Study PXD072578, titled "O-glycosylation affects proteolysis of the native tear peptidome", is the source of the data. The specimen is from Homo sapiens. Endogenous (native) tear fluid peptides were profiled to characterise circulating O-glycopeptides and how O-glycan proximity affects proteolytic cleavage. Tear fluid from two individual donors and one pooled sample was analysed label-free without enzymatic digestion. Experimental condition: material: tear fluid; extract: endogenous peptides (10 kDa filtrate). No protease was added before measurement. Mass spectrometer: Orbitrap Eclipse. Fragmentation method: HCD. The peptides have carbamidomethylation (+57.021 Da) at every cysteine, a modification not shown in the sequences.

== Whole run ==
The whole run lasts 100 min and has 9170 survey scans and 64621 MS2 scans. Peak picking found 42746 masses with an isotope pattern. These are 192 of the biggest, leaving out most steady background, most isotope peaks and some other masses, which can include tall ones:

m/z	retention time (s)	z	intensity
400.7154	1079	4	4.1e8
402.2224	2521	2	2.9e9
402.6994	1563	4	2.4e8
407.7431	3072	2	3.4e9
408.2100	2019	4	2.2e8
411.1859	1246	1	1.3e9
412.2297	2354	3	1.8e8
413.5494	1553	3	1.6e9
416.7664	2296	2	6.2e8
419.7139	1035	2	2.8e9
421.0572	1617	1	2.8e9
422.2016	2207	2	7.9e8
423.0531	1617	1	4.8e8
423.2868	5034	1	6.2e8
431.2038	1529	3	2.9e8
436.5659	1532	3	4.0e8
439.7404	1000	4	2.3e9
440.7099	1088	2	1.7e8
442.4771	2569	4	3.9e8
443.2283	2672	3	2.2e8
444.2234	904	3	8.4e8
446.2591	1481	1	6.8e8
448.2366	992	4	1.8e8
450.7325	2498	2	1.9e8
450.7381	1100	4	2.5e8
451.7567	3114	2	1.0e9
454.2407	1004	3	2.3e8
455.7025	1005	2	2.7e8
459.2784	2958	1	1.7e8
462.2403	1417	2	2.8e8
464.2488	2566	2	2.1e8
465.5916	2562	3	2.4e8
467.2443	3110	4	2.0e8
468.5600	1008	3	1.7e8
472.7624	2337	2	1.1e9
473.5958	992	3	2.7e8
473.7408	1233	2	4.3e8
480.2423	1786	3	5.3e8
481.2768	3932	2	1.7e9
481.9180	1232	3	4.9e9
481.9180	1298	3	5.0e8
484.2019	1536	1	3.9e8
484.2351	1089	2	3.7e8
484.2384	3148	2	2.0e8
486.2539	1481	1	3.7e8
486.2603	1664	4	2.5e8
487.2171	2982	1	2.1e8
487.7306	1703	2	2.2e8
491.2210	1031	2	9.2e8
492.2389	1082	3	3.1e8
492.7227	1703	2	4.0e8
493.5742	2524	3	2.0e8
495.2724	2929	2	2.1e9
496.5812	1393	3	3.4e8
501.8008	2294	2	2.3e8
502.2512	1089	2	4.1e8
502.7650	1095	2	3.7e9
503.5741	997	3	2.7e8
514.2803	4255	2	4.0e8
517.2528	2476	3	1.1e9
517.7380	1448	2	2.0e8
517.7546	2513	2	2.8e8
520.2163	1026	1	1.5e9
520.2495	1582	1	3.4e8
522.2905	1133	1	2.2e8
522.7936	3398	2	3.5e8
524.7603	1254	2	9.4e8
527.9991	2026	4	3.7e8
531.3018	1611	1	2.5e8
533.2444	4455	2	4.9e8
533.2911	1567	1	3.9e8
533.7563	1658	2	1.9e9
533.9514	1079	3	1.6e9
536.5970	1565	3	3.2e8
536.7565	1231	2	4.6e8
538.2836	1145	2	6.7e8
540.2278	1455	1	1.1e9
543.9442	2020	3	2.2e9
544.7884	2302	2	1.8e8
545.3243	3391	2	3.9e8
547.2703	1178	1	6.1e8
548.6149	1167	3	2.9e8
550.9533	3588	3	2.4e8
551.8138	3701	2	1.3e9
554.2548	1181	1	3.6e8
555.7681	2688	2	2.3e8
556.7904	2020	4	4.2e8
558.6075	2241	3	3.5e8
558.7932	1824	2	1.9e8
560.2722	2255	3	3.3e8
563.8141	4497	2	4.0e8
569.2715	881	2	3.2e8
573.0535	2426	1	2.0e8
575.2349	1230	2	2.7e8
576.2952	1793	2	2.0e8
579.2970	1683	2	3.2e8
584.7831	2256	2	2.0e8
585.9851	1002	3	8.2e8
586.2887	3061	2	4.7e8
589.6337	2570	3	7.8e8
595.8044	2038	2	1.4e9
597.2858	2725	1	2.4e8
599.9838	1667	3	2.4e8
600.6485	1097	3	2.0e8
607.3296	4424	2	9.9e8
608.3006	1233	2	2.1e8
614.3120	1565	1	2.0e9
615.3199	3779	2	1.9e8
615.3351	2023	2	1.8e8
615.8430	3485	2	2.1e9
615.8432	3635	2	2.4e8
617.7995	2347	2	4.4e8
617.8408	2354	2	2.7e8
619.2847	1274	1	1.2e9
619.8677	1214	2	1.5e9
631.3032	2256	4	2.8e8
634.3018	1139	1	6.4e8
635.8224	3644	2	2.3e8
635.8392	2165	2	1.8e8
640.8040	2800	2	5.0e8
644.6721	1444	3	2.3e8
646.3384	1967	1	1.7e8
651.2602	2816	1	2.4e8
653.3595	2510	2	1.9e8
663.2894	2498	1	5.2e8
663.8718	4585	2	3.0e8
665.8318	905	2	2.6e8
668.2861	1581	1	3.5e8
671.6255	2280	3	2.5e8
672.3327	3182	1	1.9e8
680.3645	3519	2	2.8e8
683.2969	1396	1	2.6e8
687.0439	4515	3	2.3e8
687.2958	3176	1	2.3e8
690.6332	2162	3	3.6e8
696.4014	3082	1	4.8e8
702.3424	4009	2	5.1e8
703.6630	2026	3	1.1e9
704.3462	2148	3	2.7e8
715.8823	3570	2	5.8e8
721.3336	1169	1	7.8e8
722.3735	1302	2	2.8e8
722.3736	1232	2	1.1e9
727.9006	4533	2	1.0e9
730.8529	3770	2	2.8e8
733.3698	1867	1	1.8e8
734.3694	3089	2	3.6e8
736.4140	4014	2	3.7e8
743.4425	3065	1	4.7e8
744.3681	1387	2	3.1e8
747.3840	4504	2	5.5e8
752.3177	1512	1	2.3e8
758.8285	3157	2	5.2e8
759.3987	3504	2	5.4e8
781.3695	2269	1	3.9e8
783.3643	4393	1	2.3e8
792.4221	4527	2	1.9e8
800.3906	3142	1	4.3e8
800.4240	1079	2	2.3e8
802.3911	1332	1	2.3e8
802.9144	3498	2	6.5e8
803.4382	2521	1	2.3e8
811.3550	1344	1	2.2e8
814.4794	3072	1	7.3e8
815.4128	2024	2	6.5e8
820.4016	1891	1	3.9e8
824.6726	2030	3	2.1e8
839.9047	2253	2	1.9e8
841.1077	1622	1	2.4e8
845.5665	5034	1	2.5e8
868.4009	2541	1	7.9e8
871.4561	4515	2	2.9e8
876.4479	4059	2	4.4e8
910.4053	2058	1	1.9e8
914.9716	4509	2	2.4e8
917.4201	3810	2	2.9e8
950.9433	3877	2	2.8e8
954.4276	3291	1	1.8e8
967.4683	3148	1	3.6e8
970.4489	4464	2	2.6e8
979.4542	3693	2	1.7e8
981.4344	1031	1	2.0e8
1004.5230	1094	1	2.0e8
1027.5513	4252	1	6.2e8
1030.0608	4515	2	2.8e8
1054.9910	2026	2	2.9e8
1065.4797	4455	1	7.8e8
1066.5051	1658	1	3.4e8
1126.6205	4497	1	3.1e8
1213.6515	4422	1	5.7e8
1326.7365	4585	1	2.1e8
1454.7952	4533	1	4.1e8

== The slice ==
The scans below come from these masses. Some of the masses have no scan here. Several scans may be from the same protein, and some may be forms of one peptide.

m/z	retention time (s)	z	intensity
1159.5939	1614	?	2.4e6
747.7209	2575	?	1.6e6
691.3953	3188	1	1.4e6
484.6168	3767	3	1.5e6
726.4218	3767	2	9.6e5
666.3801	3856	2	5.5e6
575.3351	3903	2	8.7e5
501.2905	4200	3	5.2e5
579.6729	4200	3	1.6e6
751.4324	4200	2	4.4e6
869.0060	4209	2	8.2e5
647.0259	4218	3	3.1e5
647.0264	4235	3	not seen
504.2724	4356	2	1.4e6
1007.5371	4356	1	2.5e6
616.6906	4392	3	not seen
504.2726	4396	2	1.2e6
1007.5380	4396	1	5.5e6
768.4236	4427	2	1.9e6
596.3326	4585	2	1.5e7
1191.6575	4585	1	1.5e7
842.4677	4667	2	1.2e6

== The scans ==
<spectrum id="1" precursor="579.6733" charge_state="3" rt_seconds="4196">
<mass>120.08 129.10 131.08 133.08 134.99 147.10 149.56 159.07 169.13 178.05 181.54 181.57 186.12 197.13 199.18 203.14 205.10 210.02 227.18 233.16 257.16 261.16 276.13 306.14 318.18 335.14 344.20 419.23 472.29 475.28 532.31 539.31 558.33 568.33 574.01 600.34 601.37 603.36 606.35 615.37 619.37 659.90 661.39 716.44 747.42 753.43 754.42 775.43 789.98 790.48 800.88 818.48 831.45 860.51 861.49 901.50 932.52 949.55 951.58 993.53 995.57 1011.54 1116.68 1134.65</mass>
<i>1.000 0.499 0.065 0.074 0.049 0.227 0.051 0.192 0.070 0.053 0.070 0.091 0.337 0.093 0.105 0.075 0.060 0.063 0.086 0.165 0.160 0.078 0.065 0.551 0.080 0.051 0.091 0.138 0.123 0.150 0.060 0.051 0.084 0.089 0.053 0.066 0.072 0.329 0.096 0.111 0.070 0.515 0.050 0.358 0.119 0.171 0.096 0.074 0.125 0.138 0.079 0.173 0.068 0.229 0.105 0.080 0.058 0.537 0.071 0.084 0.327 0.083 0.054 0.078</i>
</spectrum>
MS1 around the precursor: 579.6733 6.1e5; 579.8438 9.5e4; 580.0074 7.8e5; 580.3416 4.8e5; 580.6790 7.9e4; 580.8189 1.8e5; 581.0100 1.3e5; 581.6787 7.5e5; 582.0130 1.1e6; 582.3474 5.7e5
Interpreted peaks: y(2) (203.14), y(5) (606.35), y(6) (753.43), y(8) (949.55), y(8)²⁺ (475.28), y(10) (1134.65), y(12)²⁺ (659.90), y(13)²⁺ (716.44), y(14)²⁺ (789.98), y(15)²⁺ (818.48), b(2) (159.07), b(3) (306.14), b(4) (419.23), b(5) (532.31), b(6) (603.36), y(8)-NH3 (932.52), a(2) (131.08), internal PV-CO (169.13), internal GK (186.12), internal PV (197.13), internal LL (227.18), internal FL-CO (233.16), internal AGK (257.16), internal FL (261.16), internal GFL (318.18), internal PVF (344.20), internal PVFKFQ (747.42), imm F (120.08), y(14)²⁺ M+1 (790.48)
Top hit: TGFLLAGKPVFKFQLA
Estimated probability: 99%
Source protein: Secretoglobin family 1D member 1 (SCGB1D1, O95968)

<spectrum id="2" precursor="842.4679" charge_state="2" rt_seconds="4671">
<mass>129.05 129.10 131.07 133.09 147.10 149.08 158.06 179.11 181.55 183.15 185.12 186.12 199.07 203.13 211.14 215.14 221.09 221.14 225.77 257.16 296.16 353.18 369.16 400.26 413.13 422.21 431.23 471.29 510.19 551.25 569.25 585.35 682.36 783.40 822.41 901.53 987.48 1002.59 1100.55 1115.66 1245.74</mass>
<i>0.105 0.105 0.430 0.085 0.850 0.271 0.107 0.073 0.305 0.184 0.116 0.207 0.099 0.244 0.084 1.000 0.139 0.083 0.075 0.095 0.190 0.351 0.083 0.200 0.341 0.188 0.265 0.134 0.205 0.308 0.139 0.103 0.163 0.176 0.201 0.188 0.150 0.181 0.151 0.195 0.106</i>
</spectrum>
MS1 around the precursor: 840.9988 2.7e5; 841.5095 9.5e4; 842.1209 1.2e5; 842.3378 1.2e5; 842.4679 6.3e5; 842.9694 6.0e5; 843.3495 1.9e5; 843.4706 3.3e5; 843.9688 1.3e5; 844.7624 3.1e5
Interpreted peaks: y(2) (215.14), y(4) (400.26), y(5) (471.29), y(10) (1002.59), b(3) (296.16), b(4) (353.18), b(6) (569.25), b(8) (783.40), b(10) (987.48), b(11) (1100.55), b(5)-H2O (422.21), b(6)-H2O (551.25), b(9)-H2O (822.41), internal AGK (257.16)
Top hit: (-17.03)-QALGSEITGFLLAGKPV
Estimated probability: 99%
Source protein: Secretoglobin family 1D member 1 (SCGB1D1, O95968)

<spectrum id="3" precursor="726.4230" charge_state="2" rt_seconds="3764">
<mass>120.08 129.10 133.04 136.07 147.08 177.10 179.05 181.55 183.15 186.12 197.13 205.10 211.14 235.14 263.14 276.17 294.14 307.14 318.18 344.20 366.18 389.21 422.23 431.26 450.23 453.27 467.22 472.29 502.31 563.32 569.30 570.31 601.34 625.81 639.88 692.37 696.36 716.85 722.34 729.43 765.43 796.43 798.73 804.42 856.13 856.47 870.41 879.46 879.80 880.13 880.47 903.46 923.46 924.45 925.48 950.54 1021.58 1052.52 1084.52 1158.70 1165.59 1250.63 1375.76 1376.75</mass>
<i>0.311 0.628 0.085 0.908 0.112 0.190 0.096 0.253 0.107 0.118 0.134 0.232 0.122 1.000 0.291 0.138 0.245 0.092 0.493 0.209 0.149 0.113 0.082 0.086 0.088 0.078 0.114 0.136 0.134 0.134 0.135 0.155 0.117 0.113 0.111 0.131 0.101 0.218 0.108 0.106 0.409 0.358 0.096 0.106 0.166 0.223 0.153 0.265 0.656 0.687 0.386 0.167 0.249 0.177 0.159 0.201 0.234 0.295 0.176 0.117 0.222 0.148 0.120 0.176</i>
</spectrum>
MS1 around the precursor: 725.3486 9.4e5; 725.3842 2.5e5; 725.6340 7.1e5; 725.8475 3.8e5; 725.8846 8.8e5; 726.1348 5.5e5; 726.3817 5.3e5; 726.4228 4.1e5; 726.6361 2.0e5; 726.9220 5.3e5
Interpreted peaks: y(1) (147.08), y(2) (294.14), y(3) (422.23), y(4) (569.30), y(6) (765.43), y(8) (950.54), y(9) (1021.58), b(2) (205.10), b(3) (318.18), b(4) (431.26), b(5) (502.31), b(11) (1158.70), a(2) (177.10), internal PVF (344.20), internal KPVF (472.29), imm F (120.08)
Top hit: GFLLAGKPVFKFQ
Estimated probability: 99%
Source protein: Secretoglobin family 1D member 1 (SCGB1D1, O95968)

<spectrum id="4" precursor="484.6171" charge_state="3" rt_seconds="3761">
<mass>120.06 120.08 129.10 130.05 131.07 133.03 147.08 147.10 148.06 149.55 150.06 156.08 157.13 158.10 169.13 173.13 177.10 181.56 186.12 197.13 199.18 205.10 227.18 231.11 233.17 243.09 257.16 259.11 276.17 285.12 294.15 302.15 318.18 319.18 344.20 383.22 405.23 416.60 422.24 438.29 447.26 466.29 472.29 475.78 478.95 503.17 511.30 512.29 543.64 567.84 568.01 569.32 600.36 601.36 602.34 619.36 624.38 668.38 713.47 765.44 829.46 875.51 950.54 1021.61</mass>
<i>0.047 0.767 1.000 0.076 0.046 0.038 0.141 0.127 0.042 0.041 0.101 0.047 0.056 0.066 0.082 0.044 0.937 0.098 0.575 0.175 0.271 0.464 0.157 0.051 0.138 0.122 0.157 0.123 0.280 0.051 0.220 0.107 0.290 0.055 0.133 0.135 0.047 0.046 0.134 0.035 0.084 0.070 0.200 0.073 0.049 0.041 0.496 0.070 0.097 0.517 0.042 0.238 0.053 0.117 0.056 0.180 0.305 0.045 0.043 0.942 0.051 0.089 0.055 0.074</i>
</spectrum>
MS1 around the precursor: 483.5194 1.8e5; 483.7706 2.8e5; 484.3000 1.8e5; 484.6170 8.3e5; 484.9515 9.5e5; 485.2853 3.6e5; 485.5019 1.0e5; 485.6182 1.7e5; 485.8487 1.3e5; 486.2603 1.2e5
Same neutral mass as scan 3, in a different charge state and at about the same time. Shared peaks include scan 3's b(2), b(3), y(1), y(2), y(3), y(6) and y(8).
Interpreted peaks: y(1) (147.08), y(2) (294.15), y(3) (422.24), y(4) (569.32), y(5) (668.38), y(6) (765.44), y(6)²⁺ (383.22), y(7)²⁺ (447.26), y(8) (950.54), y(8)²⁺ (475.78), y(9)²⁺ (511.30), y(10)²⁺ (567.84), y(11)²⁺ (624.38), b(2) (205.10), b(3) (318.18), y(1)-NH3 (130.05), a(2) (177.10), prec-NH3³⁺ (478.95), internal PV-CO (169.13), internal GK (186.12), internal PV (197.13), internal LL-CO (199.18), internal LL (227.18), internal FK (276.17), internal PVF (344.20), internal KPVF (472.29), internal PVFKF (619.36), imm F (120.08)
Top hit: GFLLAGKPVFKFQ
Estimated probability: 99%
Source protein: Secretoglobin family 1D member 1 (SCGB1D1, O95968)

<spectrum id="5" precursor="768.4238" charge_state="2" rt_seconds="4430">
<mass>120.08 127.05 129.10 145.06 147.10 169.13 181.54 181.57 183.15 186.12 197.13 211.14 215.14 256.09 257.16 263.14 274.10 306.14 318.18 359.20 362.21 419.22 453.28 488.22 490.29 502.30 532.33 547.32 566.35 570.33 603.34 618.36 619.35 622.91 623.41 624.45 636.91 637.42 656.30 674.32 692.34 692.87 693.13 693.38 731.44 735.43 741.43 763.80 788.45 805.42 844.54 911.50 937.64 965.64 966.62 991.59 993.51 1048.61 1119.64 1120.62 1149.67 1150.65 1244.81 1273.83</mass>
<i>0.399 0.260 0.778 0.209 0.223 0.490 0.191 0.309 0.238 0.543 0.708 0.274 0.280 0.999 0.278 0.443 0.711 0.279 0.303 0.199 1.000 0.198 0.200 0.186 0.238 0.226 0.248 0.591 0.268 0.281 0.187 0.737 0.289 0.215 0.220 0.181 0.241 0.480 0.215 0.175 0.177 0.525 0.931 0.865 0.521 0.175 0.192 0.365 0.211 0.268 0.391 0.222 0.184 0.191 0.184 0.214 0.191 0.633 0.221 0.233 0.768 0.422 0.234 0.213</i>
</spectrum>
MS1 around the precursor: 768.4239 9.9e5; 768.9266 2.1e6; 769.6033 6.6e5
Interpreted peaks: y(3) (362.21), y(5) (547.32), y(6) (618.36), y(7) (731.44), y(8) (844.54), y(9) (991.59), y(10) (1048.61), y(11) (1149.67), b(2) (145.06), b(3) (274.10), b(8) (805.42), b(2)-H2O (127.05), b(3)-H2O (256.09), b(7)-H2O (674.32), internal AGK (257.16), internal TGF (306.14), internal GFL (318.18), imm F (120.08)
Top hit: GSEITGFLLAGKPVF
Estimated probability: 99%
Source protein: Secretoglobin family 1D member 1 (SCGB1D1, O95968)

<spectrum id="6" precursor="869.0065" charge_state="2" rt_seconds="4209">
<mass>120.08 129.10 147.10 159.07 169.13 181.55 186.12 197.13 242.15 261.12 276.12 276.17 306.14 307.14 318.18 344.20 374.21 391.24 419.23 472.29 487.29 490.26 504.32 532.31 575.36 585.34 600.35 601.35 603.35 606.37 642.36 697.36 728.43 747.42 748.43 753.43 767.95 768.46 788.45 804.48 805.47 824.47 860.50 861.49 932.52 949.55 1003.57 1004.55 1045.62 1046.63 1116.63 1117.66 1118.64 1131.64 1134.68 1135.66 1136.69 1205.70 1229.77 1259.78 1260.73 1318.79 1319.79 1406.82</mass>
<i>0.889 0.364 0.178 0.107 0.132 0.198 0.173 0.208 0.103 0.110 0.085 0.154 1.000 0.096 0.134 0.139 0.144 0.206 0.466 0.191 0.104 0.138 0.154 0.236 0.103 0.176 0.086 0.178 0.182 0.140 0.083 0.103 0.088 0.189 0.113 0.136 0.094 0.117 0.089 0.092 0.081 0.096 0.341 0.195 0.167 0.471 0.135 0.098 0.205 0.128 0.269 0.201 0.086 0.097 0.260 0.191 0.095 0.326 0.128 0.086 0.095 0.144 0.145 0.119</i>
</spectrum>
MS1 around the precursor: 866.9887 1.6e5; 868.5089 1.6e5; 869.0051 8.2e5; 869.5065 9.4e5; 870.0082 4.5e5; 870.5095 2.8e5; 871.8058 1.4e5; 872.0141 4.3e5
The same neutral mass as scan 1, in a different charge state and at about the same time. The peaks in common include scan 1's b(2), b(3), b(4), b(5), b(6), y(6) and y(8).
Interpreted peaks: y(5) (606.37), y(6) (753.43), y(8) (949.55), y(10) (1134.68), y(11) (1205.70), y(12) (1318.79), b(2) (159.07), b(3) (306.14), b(4) (419.23), b(5) (532.31), b(6) (603.35), b(8) (788.45), b(11) (1131.64), b(12) (1259.78), b(13) (1406.82), b(14)²⁺ (767.95), y(8)-NH3 (932.52), y(10)-NH3 (1117.66), b(6)-H2O (585.34), b(7)-H2O (642.36), a(4) (391.24), a(5) (504.32), prec-NH3²⁺ (860.50), internal PV-CO (169.13), internal GK (186.12), internal PV (197.13), internal QL (242.15), internal GFL (318.18), internal PVF (344.20), internal KPVF (472.29), internal PVFKFQ (747.42), imm F (120.08), b(14)²⁺ M+1 (768.46), y(12) M+1 (1319.79)
Top hit: TGFLLAGKPVFKFQLA
Estimated probability: 99%
Source protein: Secretoglobin family 1D member 1 (SCGB1D1, O95968)

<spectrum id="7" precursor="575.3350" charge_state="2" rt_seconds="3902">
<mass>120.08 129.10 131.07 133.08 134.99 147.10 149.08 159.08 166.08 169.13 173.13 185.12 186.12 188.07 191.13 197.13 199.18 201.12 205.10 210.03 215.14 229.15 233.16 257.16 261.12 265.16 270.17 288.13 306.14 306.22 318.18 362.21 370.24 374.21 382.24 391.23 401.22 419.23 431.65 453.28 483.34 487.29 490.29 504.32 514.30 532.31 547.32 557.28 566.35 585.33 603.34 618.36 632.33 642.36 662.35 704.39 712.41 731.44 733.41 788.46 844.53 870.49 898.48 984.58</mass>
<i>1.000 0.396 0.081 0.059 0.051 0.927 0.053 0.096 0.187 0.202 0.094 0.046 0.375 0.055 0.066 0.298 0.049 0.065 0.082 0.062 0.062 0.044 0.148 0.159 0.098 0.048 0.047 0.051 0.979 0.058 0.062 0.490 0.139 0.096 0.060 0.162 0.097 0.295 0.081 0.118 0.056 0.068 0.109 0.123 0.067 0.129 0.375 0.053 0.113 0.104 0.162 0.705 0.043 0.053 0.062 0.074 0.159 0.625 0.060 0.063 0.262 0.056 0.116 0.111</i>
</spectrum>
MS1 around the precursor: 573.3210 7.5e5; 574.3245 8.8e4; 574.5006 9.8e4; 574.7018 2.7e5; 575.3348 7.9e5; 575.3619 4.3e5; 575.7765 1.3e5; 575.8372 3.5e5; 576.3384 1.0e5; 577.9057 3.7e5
Relative to scan 5, the neutral mass is about 386.18 Da lighter. The peaks in common include that scan's y(3), y(5), y(6), y(7) and y(8). Moved by the same mass: that scan's b(8) to 419.23 (b(4) here).
Interpreted peaks: y(1) (166.08), y(2) (265.16), y(3) (362.21), y(5) (547.32), y(6) (618.36), y(7) (731.44), y(8) (844.53), b(2) (159.08), b(3) (306.14), b(4) (419.23), b(5) (532.31), b(8) (788.46), b(10) (984.58), b(3)-H2O (288.13), b(4)-H2O (401.22), b(5)-H2O (514.30), b(6)-H2O (585.33), b(7)-H2O (642.36), a(4) (391.23), a(5) (504.32), internal PV-CO (169.13), internal GK (186.12), internal PV (197.13), internal AGK (257.16), internal GFL (318.18), internal LAGK (370.24), internal GKPV (382.24), imm F (120.08)
Top hit: TGFLLAGKPVF
Estimated probability: 99%
Source protein: Secretoglobin family 1D member 1 (SCGB1D1, O95968)

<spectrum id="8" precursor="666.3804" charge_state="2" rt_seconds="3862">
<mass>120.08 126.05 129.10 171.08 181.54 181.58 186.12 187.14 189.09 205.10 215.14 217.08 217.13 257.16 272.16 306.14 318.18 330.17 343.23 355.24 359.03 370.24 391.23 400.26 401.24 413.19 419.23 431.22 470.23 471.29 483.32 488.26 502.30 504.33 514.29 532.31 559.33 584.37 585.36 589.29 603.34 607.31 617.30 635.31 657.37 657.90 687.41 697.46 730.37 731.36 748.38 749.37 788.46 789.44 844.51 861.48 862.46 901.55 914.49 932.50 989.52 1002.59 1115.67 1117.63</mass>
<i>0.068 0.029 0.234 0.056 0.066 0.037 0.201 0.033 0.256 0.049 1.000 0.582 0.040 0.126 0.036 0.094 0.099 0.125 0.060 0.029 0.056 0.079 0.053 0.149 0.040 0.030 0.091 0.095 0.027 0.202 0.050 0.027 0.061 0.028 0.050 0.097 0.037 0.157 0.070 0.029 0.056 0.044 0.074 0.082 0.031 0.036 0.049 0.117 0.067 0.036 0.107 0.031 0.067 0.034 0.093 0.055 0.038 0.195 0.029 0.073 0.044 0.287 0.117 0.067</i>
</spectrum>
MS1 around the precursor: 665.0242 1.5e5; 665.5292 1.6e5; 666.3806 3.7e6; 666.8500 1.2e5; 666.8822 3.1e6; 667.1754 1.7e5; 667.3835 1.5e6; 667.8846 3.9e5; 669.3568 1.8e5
Compared with scan 2, this peptide measures about 352.17 Da lighter. Recurring here: that scan's y(2), y(4), y(5) and y(10). Moved by the same mass: scan 2's b(6) to 217.08 (b(2) here), b(8) to 431.22 (b(4) here), b(10) to 635.31 (b(6) here), b(11) to 748.38 (b(7) here).
Interpreted peaks: y(2) (215.14), y(3) (343.23), y(4) (400.26), y(5) (471.29), y(6) (584.37), y(7) (697.46), y(9) (901.55), y(10) (1002.59), y(11) (1115.67), b(2) (217.08), b(3) (330.17), b(4) (431.22), b(6) (635.31), b(7) (748.38), b(8) (861.48), b(9) (932.50), b(10) (989.52), b(11) (1117.63), b(5)-H2O (470.23), b(6)-H2O (617.30), b(7)-H2O (730.37), b(9)-H2O (914.49), a(2) (189.09), a(6) (607.31), prec-H2O²⁺ (657.37), internal GK (186.12), internal GF (205.10), internal AGK (257.16), internal TGF (306.14), internal GFL (318.18), internal LAGK (370.24), internal ITGF (419.23), imm F (120.08)
Top hit: SEITGFLLAGKPV
Estimated probability: 99%
Source protein: Secretoglobin family 1D member 1 (SCGB1D1, O95968)

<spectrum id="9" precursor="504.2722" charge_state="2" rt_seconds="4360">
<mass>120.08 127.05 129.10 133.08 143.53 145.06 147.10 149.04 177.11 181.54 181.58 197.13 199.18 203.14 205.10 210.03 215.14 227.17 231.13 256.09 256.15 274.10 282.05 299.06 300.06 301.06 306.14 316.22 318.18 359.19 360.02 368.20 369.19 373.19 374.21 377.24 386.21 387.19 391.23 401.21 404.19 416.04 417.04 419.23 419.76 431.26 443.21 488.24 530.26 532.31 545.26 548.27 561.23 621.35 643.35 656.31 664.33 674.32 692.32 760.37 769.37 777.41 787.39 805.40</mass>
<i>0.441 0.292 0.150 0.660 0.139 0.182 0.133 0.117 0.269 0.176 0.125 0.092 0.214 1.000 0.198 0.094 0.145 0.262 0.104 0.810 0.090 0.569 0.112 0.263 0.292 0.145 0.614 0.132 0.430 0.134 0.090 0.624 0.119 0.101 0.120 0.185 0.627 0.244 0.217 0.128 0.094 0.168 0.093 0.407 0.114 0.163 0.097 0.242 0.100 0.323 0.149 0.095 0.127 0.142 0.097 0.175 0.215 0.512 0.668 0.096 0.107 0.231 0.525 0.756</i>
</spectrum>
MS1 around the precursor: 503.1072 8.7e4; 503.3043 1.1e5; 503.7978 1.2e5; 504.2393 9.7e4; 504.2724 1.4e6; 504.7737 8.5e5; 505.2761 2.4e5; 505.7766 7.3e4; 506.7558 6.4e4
Relative to scan 5, the neutral mass is about 528.30 Da lighter. Recurring here: scan 5's b(2), b(3) and b(8). Moved by the same mass: that scan's y(7) to 203.14 (y(2) here).
Interpreted peaks: y(2) (203.14), y(3) (316.22), y(6) (621.35), b(2) (145.06), b(3) (274.10), b(4) (387.19), b(5) (488.24), b(6) (545.26), b(7) (692.32), b(8) (805.40), b(2)-H2O (127.05), b(3)-H2O (256.09), b(7)-H2O (674.32), b(8)-H2O (787.39), a(4) (359.19), a(7) (664.33), a(8) (777.41), internal IT-H2O (197.13), internal LL-CO (199.18), internal GF (205.10), internal IT (215.14), internal LL (227.17), internal TGF (306.14), internal GFL (318.18), internal ITGF (419.23), internal GFLL (431.26), imm F (120.08)
Top hit: GSEITGFLLA
Estimated probability: 98%
Source protein: Secretoglobin family 1D member 1 (SCGB1D1, O95968)

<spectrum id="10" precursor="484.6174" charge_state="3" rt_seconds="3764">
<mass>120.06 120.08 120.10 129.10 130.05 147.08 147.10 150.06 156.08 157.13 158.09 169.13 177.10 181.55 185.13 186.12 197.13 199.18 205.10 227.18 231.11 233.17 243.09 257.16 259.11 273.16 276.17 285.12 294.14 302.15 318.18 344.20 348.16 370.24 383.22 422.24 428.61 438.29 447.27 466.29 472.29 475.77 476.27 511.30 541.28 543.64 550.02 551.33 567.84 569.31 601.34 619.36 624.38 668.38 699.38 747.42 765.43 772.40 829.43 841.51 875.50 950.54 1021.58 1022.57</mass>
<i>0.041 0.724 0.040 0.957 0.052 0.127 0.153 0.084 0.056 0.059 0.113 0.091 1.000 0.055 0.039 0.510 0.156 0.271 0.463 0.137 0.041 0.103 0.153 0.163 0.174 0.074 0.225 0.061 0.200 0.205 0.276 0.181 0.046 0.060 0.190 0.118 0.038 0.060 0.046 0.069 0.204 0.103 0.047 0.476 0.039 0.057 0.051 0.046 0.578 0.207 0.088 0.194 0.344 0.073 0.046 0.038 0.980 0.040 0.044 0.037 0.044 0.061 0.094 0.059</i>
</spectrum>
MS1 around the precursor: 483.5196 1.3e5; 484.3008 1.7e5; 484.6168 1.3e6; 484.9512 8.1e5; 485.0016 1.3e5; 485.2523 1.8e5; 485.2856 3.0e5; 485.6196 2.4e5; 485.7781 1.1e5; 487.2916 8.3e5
The same precursor as scan 4 and at about the same time. Recurring here: that scan's y(6), y(6)²⁺, y(7)²⁺, y(8), y(8)²⁺, y(9)²⁺, y(10)²⁺ and y(11)²⁺.
Interpreted peaks: y(1) (147.08), y(2) (294.14), y(3) (422.24), y(4) (569.31), y(5) (668.38), y(6) (765.43), y(6)²⁺ (383.22), y(7)²⁺ (447.27), y(8) (950.54), y(8)²⁺ (475.77), y(9) (1021.58), y(9)²⁺ (511.30), y(10)²⁺ (567.84), y(11)²⁺ (624.38), b(2) (205.10), b(3) (318.18), y(1)-NH3 (130.05), a(2) (177.10), internal LA-CO (157.13), internal PV-CO (169.13), internal LA (185.13), internal GK (186.12), internal PV (197.13), internal LL-CO (199.18), internal LL (227.18), internal AGK (257.16), internal FK (276.17), internal PVF (344.20), internal LAGK (370.24), internal KPVF (472.29), imm F (120.08)
Top hit: GFLLAGKPVFKFQ
Estimated probability: 99%
Source protein: Secretoglobin family 1D member 1 (SCGB1D1, O95968)

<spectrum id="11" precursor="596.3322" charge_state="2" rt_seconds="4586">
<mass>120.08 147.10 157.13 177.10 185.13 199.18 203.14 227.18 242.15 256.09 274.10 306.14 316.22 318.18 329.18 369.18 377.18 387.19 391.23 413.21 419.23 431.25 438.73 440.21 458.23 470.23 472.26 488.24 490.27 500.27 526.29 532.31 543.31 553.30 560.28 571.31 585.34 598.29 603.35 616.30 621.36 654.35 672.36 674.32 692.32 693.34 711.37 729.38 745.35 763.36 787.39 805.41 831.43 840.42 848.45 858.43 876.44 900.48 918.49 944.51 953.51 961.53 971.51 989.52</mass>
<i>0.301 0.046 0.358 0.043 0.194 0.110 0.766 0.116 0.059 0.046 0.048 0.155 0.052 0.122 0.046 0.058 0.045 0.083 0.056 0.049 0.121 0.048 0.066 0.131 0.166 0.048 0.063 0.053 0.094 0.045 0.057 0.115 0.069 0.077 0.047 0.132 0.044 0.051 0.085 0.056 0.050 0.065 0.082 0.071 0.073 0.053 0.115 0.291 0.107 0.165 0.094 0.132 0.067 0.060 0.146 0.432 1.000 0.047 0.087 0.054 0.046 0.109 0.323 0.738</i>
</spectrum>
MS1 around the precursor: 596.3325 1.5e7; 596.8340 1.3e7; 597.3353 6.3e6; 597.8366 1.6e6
Relative to scan 9, this peptide measures about 184.12 Da heavier. The peaks in common include scan 9's y(2), y(3) and y(6). Shifted by that mass: scan 9's b(2) to 329.18 (b(4) here), b(3) to 458.23 (b(5) here), b(4) to 571.31 (b(6) here), b(5) to 672.36 (b(7) here), b(6) to 729.38 (b(8) here).
Interpreted peaks: y(2) (203.14), y(3) (316.22), y(6) (621.36), b(2) (185.13), b(3) (242.15), b(4) (329.18), b(5) (458.23), b(6) (571.31), b(7) (672.36), b(8) (729.38), b(9) (876.44), b(10) (989.52), y(6)-H2O (603.35), b(5)-H2O (440.21), b(6)-H2O (553.30), b(7)-H2O (654.35), b(8)-H2O (711.37), b(9)-H2O (858.43), b(10)-H2O (971.51), a(2) (157.13), a(6) (543.31), a(9) (848.45), a(10) (961.53), internal LL-CO (199.18), internal LL (227.18), internal GSE-H2O (256.09), internal GSE (274.10), internal TGF (306.14), internal GFL (318.18), internal LGSE (387.19), internal ITGF (419.23), imm F (120.08)
Top hit: ALGSEITGFLLA
Estimated probability: 99%
Source protein: Secretoglobin family 1D member 1 (SCGB1D1, O95968)

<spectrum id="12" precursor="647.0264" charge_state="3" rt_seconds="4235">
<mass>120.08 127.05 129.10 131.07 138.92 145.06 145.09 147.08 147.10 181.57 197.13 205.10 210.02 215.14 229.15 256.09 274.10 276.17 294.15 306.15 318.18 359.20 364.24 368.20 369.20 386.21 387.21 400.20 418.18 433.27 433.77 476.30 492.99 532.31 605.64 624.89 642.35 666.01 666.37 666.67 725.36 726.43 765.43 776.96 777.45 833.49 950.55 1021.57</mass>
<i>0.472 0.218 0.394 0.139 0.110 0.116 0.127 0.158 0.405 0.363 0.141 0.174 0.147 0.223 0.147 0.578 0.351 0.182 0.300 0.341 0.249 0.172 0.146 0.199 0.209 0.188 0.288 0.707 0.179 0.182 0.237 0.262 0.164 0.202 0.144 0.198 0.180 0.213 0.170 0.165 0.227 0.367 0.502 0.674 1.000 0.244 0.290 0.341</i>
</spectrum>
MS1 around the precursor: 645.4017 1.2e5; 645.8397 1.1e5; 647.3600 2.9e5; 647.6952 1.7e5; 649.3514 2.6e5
Compared with scan 5, this peptide measures about 403.22 Da heavier. Shared peaks include scan 5's b(2) and b(3). Moved by the same mass: that scan's y(3) to 765.43 (y(6) here), y(5) to 950.55 (y(8) here), y(6) to 1021.57 (y(9) here).
Interpreted peaks: y(1) (147.08), y(2) (294.15), y(6) (765.43), y(8) (950.55), y(9) (1021.57), y(13)²⁺ (726.43), y(14)²⁺ (776.96), y(15)²⁺ (833.49), b(2) (145.06), b(3) (274.10), b(2)-H2O (127.05), b(3)-H2O (256.09), internal TGF (306.15), internal GFL (318.18), imm F (120.08), y(14)²⁺ M+1 (777.45)
Top hit: GSEITGFLLAGKPVFKFQ
Estimated probability: 99%
Source protein: Secretoglobin family 1D member 1 (SCGB1D1, O95968)

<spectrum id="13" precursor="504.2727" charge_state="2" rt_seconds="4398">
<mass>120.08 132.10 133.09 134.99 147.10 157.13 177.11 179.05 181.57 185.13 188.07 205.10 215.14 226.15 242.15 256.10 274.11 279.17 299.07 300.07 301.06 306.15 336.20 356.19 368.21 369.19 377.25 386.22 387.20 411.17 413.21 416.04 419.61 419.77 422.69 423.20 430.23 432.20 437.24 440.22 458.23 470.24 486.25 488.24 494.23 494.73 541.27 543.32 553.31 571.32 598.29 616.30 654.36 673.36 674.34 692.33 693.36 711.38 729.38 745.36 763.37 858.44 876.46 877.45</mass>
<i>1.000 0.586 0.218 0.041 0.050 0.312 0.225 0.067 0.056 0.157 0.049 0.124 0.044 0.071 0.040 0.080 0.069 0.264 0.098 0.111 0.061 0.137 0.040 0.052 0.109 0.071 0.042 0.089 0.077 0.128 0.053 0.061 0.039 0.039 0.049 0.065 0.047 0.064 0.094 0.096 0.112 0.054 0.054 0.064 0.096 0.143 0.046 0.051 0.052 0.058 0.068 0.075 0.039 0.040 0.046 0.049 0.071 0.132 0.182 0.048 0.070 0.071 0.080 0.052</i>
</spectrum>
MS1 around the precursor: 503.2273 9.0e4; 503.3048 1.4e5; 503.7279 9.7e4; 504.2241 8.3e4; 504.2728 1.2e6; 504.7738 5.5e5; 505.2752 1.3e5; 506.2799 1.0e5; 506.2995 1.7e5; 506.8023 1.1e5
Relative to scan 11, this peptide measures about 184.12 Da lighter. The peaks in common include that scan's b(2), b(3), b(5), b(6), b(8) and b(9). Moved by the same mass: that scan's y(3) to 132.10 (y(1) here), y(6) to 437.24 (y(4) here).
Interpreted peaks: y(1) (132.10), y(2) (279.17), y(3) (336.20), y(4) (437.24), b(2) (185.13), b(3) (242.15), b(5) (458.23), b(6) (571.32), b(8) (729.38), b(9) (876.46), b(5)-H2O (440.22), b(6)-H2O (553.31), b(7)-H2O (654.36), b(8)-H2O (711.38), b(9)-H2O (858.44), a(2) (157.13), a(5) (430.23), a(6) (543.32), internal GF-CO (177.11), internal GF (205.10), internal IT (215.14), internal GSE-H2O (256.10), internal GSE (274.11), internal TGF (306.15), imm F (120.08)
Top hit: ALGSEITGFL
Estimated probability: 99%
Source protein: Secretoglobin family 1D member 1 (SCGB1D1, O95968)

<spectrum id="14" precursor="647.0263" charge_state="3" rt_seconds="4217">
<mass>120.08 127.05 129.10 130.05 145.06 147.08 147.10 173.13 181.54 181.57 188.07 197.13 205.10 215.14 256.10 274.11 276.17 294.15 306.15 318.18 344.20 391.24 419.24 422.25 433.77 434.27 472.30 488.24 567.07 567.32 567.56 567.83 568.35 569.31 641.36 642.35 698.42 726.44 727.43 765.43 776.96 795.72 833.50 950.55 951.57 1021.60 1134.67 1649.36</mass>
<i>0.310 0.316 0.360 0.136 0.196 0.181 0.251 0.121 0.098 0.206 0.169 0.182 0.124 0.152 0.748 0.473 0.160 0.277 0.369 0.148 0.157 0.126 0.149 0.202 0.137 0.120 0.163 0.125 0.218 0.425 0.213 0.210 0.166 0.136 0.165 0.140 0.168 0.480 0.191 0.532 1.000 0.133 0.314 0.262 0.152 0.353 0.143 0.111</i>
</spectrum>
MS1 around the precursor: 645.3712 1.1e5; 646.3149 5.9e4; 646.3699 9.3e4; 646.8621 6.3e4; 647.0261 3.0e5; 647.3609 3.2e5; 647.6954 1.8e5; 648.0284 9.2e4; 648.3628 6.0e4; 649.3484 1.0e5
Same precursor as scan 12 and at about the same time. Shared peaks include scan 12's b(3), y(1), y(2), y(6), y(8), y(13)²⁺, y(14)²⁺ and y(15)²⁺.
Interpreted peaks: y(1) (147.08), y(2) (294.15), y(3) (422.25), y(4) (569.31), y(6) (765.43), y(8) (950.55), y(9) (1021.60), y(10) (1134.67), y(10)²⁺ (567.83), y(13)²⁺ (726.44), y(14)²⁺ (776.96), y(15)²⁺ (833.50), b(2) (145.06), b(3) (274.11), b(5) (488.24), y(1)-NH3 (130.05), b(2)-H2O (127.05), b(3)-H2O (256.10), prec-NH3³⁺ (641.36), internal PV (197.13), internal GF (205.10), internal IT (215.14), internal TGF (306.15), internal GFL (318.18), internal PVF (344.20), internal KPVF (472.30), imm F (120.08)
Top hit: GSEITGFLLAGKPVFKFQ
Estimated probability: 99%
Source protein: Secretoglobin family 1D member 1 (SCGB1D1, O95968)

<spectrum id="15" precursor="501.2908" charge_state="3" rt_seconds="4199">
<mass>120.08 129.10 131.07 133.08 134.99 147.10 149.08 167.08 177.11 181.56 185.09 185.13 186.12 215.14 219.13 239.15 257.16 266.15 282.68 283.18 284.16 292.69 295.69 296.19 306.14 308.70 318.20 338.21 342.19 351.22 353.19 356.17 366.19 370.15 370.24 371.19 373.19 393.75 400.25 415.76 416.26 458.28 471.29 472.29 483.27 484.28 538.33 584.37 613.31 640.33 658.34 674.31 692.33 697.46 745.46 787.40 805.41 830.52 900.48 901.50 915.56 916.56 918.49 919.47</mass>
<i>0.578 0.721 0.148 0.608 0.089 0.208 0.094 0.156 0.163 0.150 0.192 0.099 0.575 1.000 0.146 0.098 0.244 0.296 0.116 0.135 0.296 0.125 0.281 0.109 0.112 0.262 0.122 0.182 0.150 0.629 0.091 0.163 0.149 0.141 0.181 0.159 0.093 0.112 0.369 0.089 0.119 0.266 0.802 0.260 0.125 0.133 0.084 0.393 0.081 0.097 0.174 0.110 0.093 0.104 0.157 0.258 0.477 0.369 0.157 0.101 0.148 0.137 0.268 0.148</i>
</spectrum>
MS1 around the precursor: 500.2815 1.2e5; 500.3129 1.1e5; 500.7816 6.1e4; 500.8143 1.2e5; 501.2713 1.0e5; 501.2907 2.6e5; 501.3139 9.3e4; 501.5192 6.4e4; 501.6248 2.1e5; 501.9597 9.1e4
Compared with scan 8, the neutral mass is about 170.10 Da heavier. Shared peaks include that scan's y(2), y(4), y(5), y(6) and y(7). Moved by the same mass: scan 8's b(6) to 805.41 (b(8) here), b(7) to 918.49 (b(9) here).
Interpreted peaks: y(2) (215.14), y(4) (400.25), y(5) (471.29), y(6) (584.37), y(6)²⁺ (292.69), y(7) (697.46), b(7) (658.34), b(8) (805.41), b(9) (918.49), b(7)-H2O (640.33), b(8)-H2O (787.40), b(9)-H2O (900.48), internal AGK (257.16), internal GKP (283.18), internal TGF (306.14), internal LAGK (370.24), imm F (120.08)
Top hit: LGSEITGFLLAGKPV
Estimated probability: 90%
Source protein: Secretoglobin family 1D member 1 (SCGB1D1, O95968)

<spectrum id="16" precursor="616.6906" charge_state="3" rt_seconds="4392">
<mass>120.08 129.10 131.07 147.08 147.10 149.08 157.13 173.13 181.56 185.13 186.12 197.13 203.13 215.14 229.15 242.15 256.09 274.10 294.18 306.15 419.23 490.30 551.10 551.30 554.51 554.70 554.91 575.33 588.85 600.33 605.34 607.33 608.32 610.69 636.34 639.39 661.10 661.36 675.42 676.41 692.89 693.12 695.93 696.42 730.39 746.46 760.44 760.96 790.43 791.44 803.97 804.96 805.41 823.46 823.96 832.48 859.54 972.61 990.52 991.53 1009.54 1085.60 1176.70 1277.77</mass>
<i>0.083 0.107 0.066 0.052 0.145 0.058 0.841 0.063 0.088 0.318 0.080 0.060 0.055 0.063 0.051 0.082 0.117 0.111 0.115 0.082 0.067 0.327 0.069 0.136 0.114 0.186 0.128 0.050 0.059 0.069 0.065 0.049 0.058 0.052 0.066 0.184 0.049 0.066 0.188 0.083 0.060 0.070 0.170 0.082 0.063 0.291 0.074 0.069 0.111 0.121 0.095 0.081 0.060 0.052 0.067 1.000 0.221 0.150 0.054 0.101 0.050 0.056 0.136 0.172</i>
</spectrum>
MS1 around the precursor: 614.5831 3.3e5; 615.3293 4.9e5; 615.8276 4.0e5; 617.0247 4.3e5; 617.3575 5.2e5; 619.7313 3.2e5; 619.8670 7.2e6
Relative to scan 11, this peptide measures about 656.40 Da heavier. Shared peaks include that scan's b(2) and b(3). Shifted by that mass: that scan's y(2) to 859.54 (y(8) here), y(3) to 972.61 (y(9) here), y(6) to 1277.77 (y(12) here).
Interpreted peaks: y(2) (294.18), y(3)²⁺ (197.13), y(4) (490.30), y(6) (675.42), y(7) (746.46), y(8) (859.54), y(9) (972.61), y(11) (1176.70), y(11)²⁺ (588.85), y(12) (1277.77), y(12)²⁺ (639.39), y(13)²⁺ (695.93), y(14)²⁺ (760.44), y(15)²⁺ (803.97), y(16)²⁺ (832.48), b(2) (185.13), b(3) (242.15), y(1)-H2O (129.10), y(16)-H2O²⁺ (823.46), y(16)-NH3²⁺ (823.96), a(2) (157.13), prec-H2O³⁺ (610.69), internal GK (186.12), internal IT (215.14), internal GSE-H2O (256.09), internal GSE (274.10), imm F (120.08)
Top hit: ALGSEITGFLLAGKPVFK
Estimated probability: 99%
Source protein: Secretoglobin family 1D member 1 (SCGB1D1, O95968)

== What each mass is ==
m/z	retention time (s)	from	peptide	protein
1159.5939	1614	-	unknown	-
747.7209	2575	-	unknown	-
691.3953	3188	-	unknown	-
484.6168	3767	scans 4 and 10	GFLLAGKPVFKFQ	SCGB1D1
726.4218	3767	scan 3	GFLLAGKPVFKFQ	SCGB1D1
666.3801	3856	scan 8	SEITGFLLAGKPV	SCGB1D1
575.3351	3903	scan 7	TGFLLAGKPVF	SCGB1D1
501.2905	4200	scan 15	LGSEITGFLLAGKPV	SCGB1D1
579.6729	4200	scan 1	TGFLLAGKPVFKFQLA	SCGB1D1
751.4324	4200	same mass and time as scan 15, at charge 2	LGSEITGFLLAGKPV	SCGB1D1
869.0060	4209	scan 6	TGFLLAGKPVFKFQLA	SCGB1D1
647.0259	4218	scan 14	GSEITGFLLAGKPVFKFQ	SCGB1D1
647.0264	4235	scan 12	GSEITGFLLAGKPVFKFQ	SCGB1D1
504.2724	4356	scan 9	GSEITGFLLA	SCGB1D1
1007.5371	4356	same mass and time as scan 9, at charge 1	GSEITGFLLA	SCGB1D1
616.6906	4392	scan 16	ALGSEITGFLLAGKPVFK	SCGB1D1
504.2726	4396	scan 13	ALGSEITGFL	SCGB1D1
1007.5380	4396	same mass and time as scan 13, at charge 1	ALGSEITGFL	SCGB1D1
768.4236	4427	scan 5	GSEITGFLLAGKPVF	SCGB1D1
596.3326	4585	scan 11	ALGSEITGFLLA	SCGB1D1
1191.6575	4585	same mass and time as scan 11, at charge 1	ALGSEITGFLLA	SCGB1D1
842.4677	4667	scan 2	(-17.03)-QALGSEITGFLLAGKPV	SCGB1D1

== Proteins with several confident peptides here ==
- Scans 1, 2, 3, 4, 5, 6, 7, 8, 9, 10, 11, 12, 13, 14, 15 and 16: 12 peptides of Secretoglobin family 1D member 1 (SCGB1D1, O95968). These scans cover residues 25-47 of its 90 residues.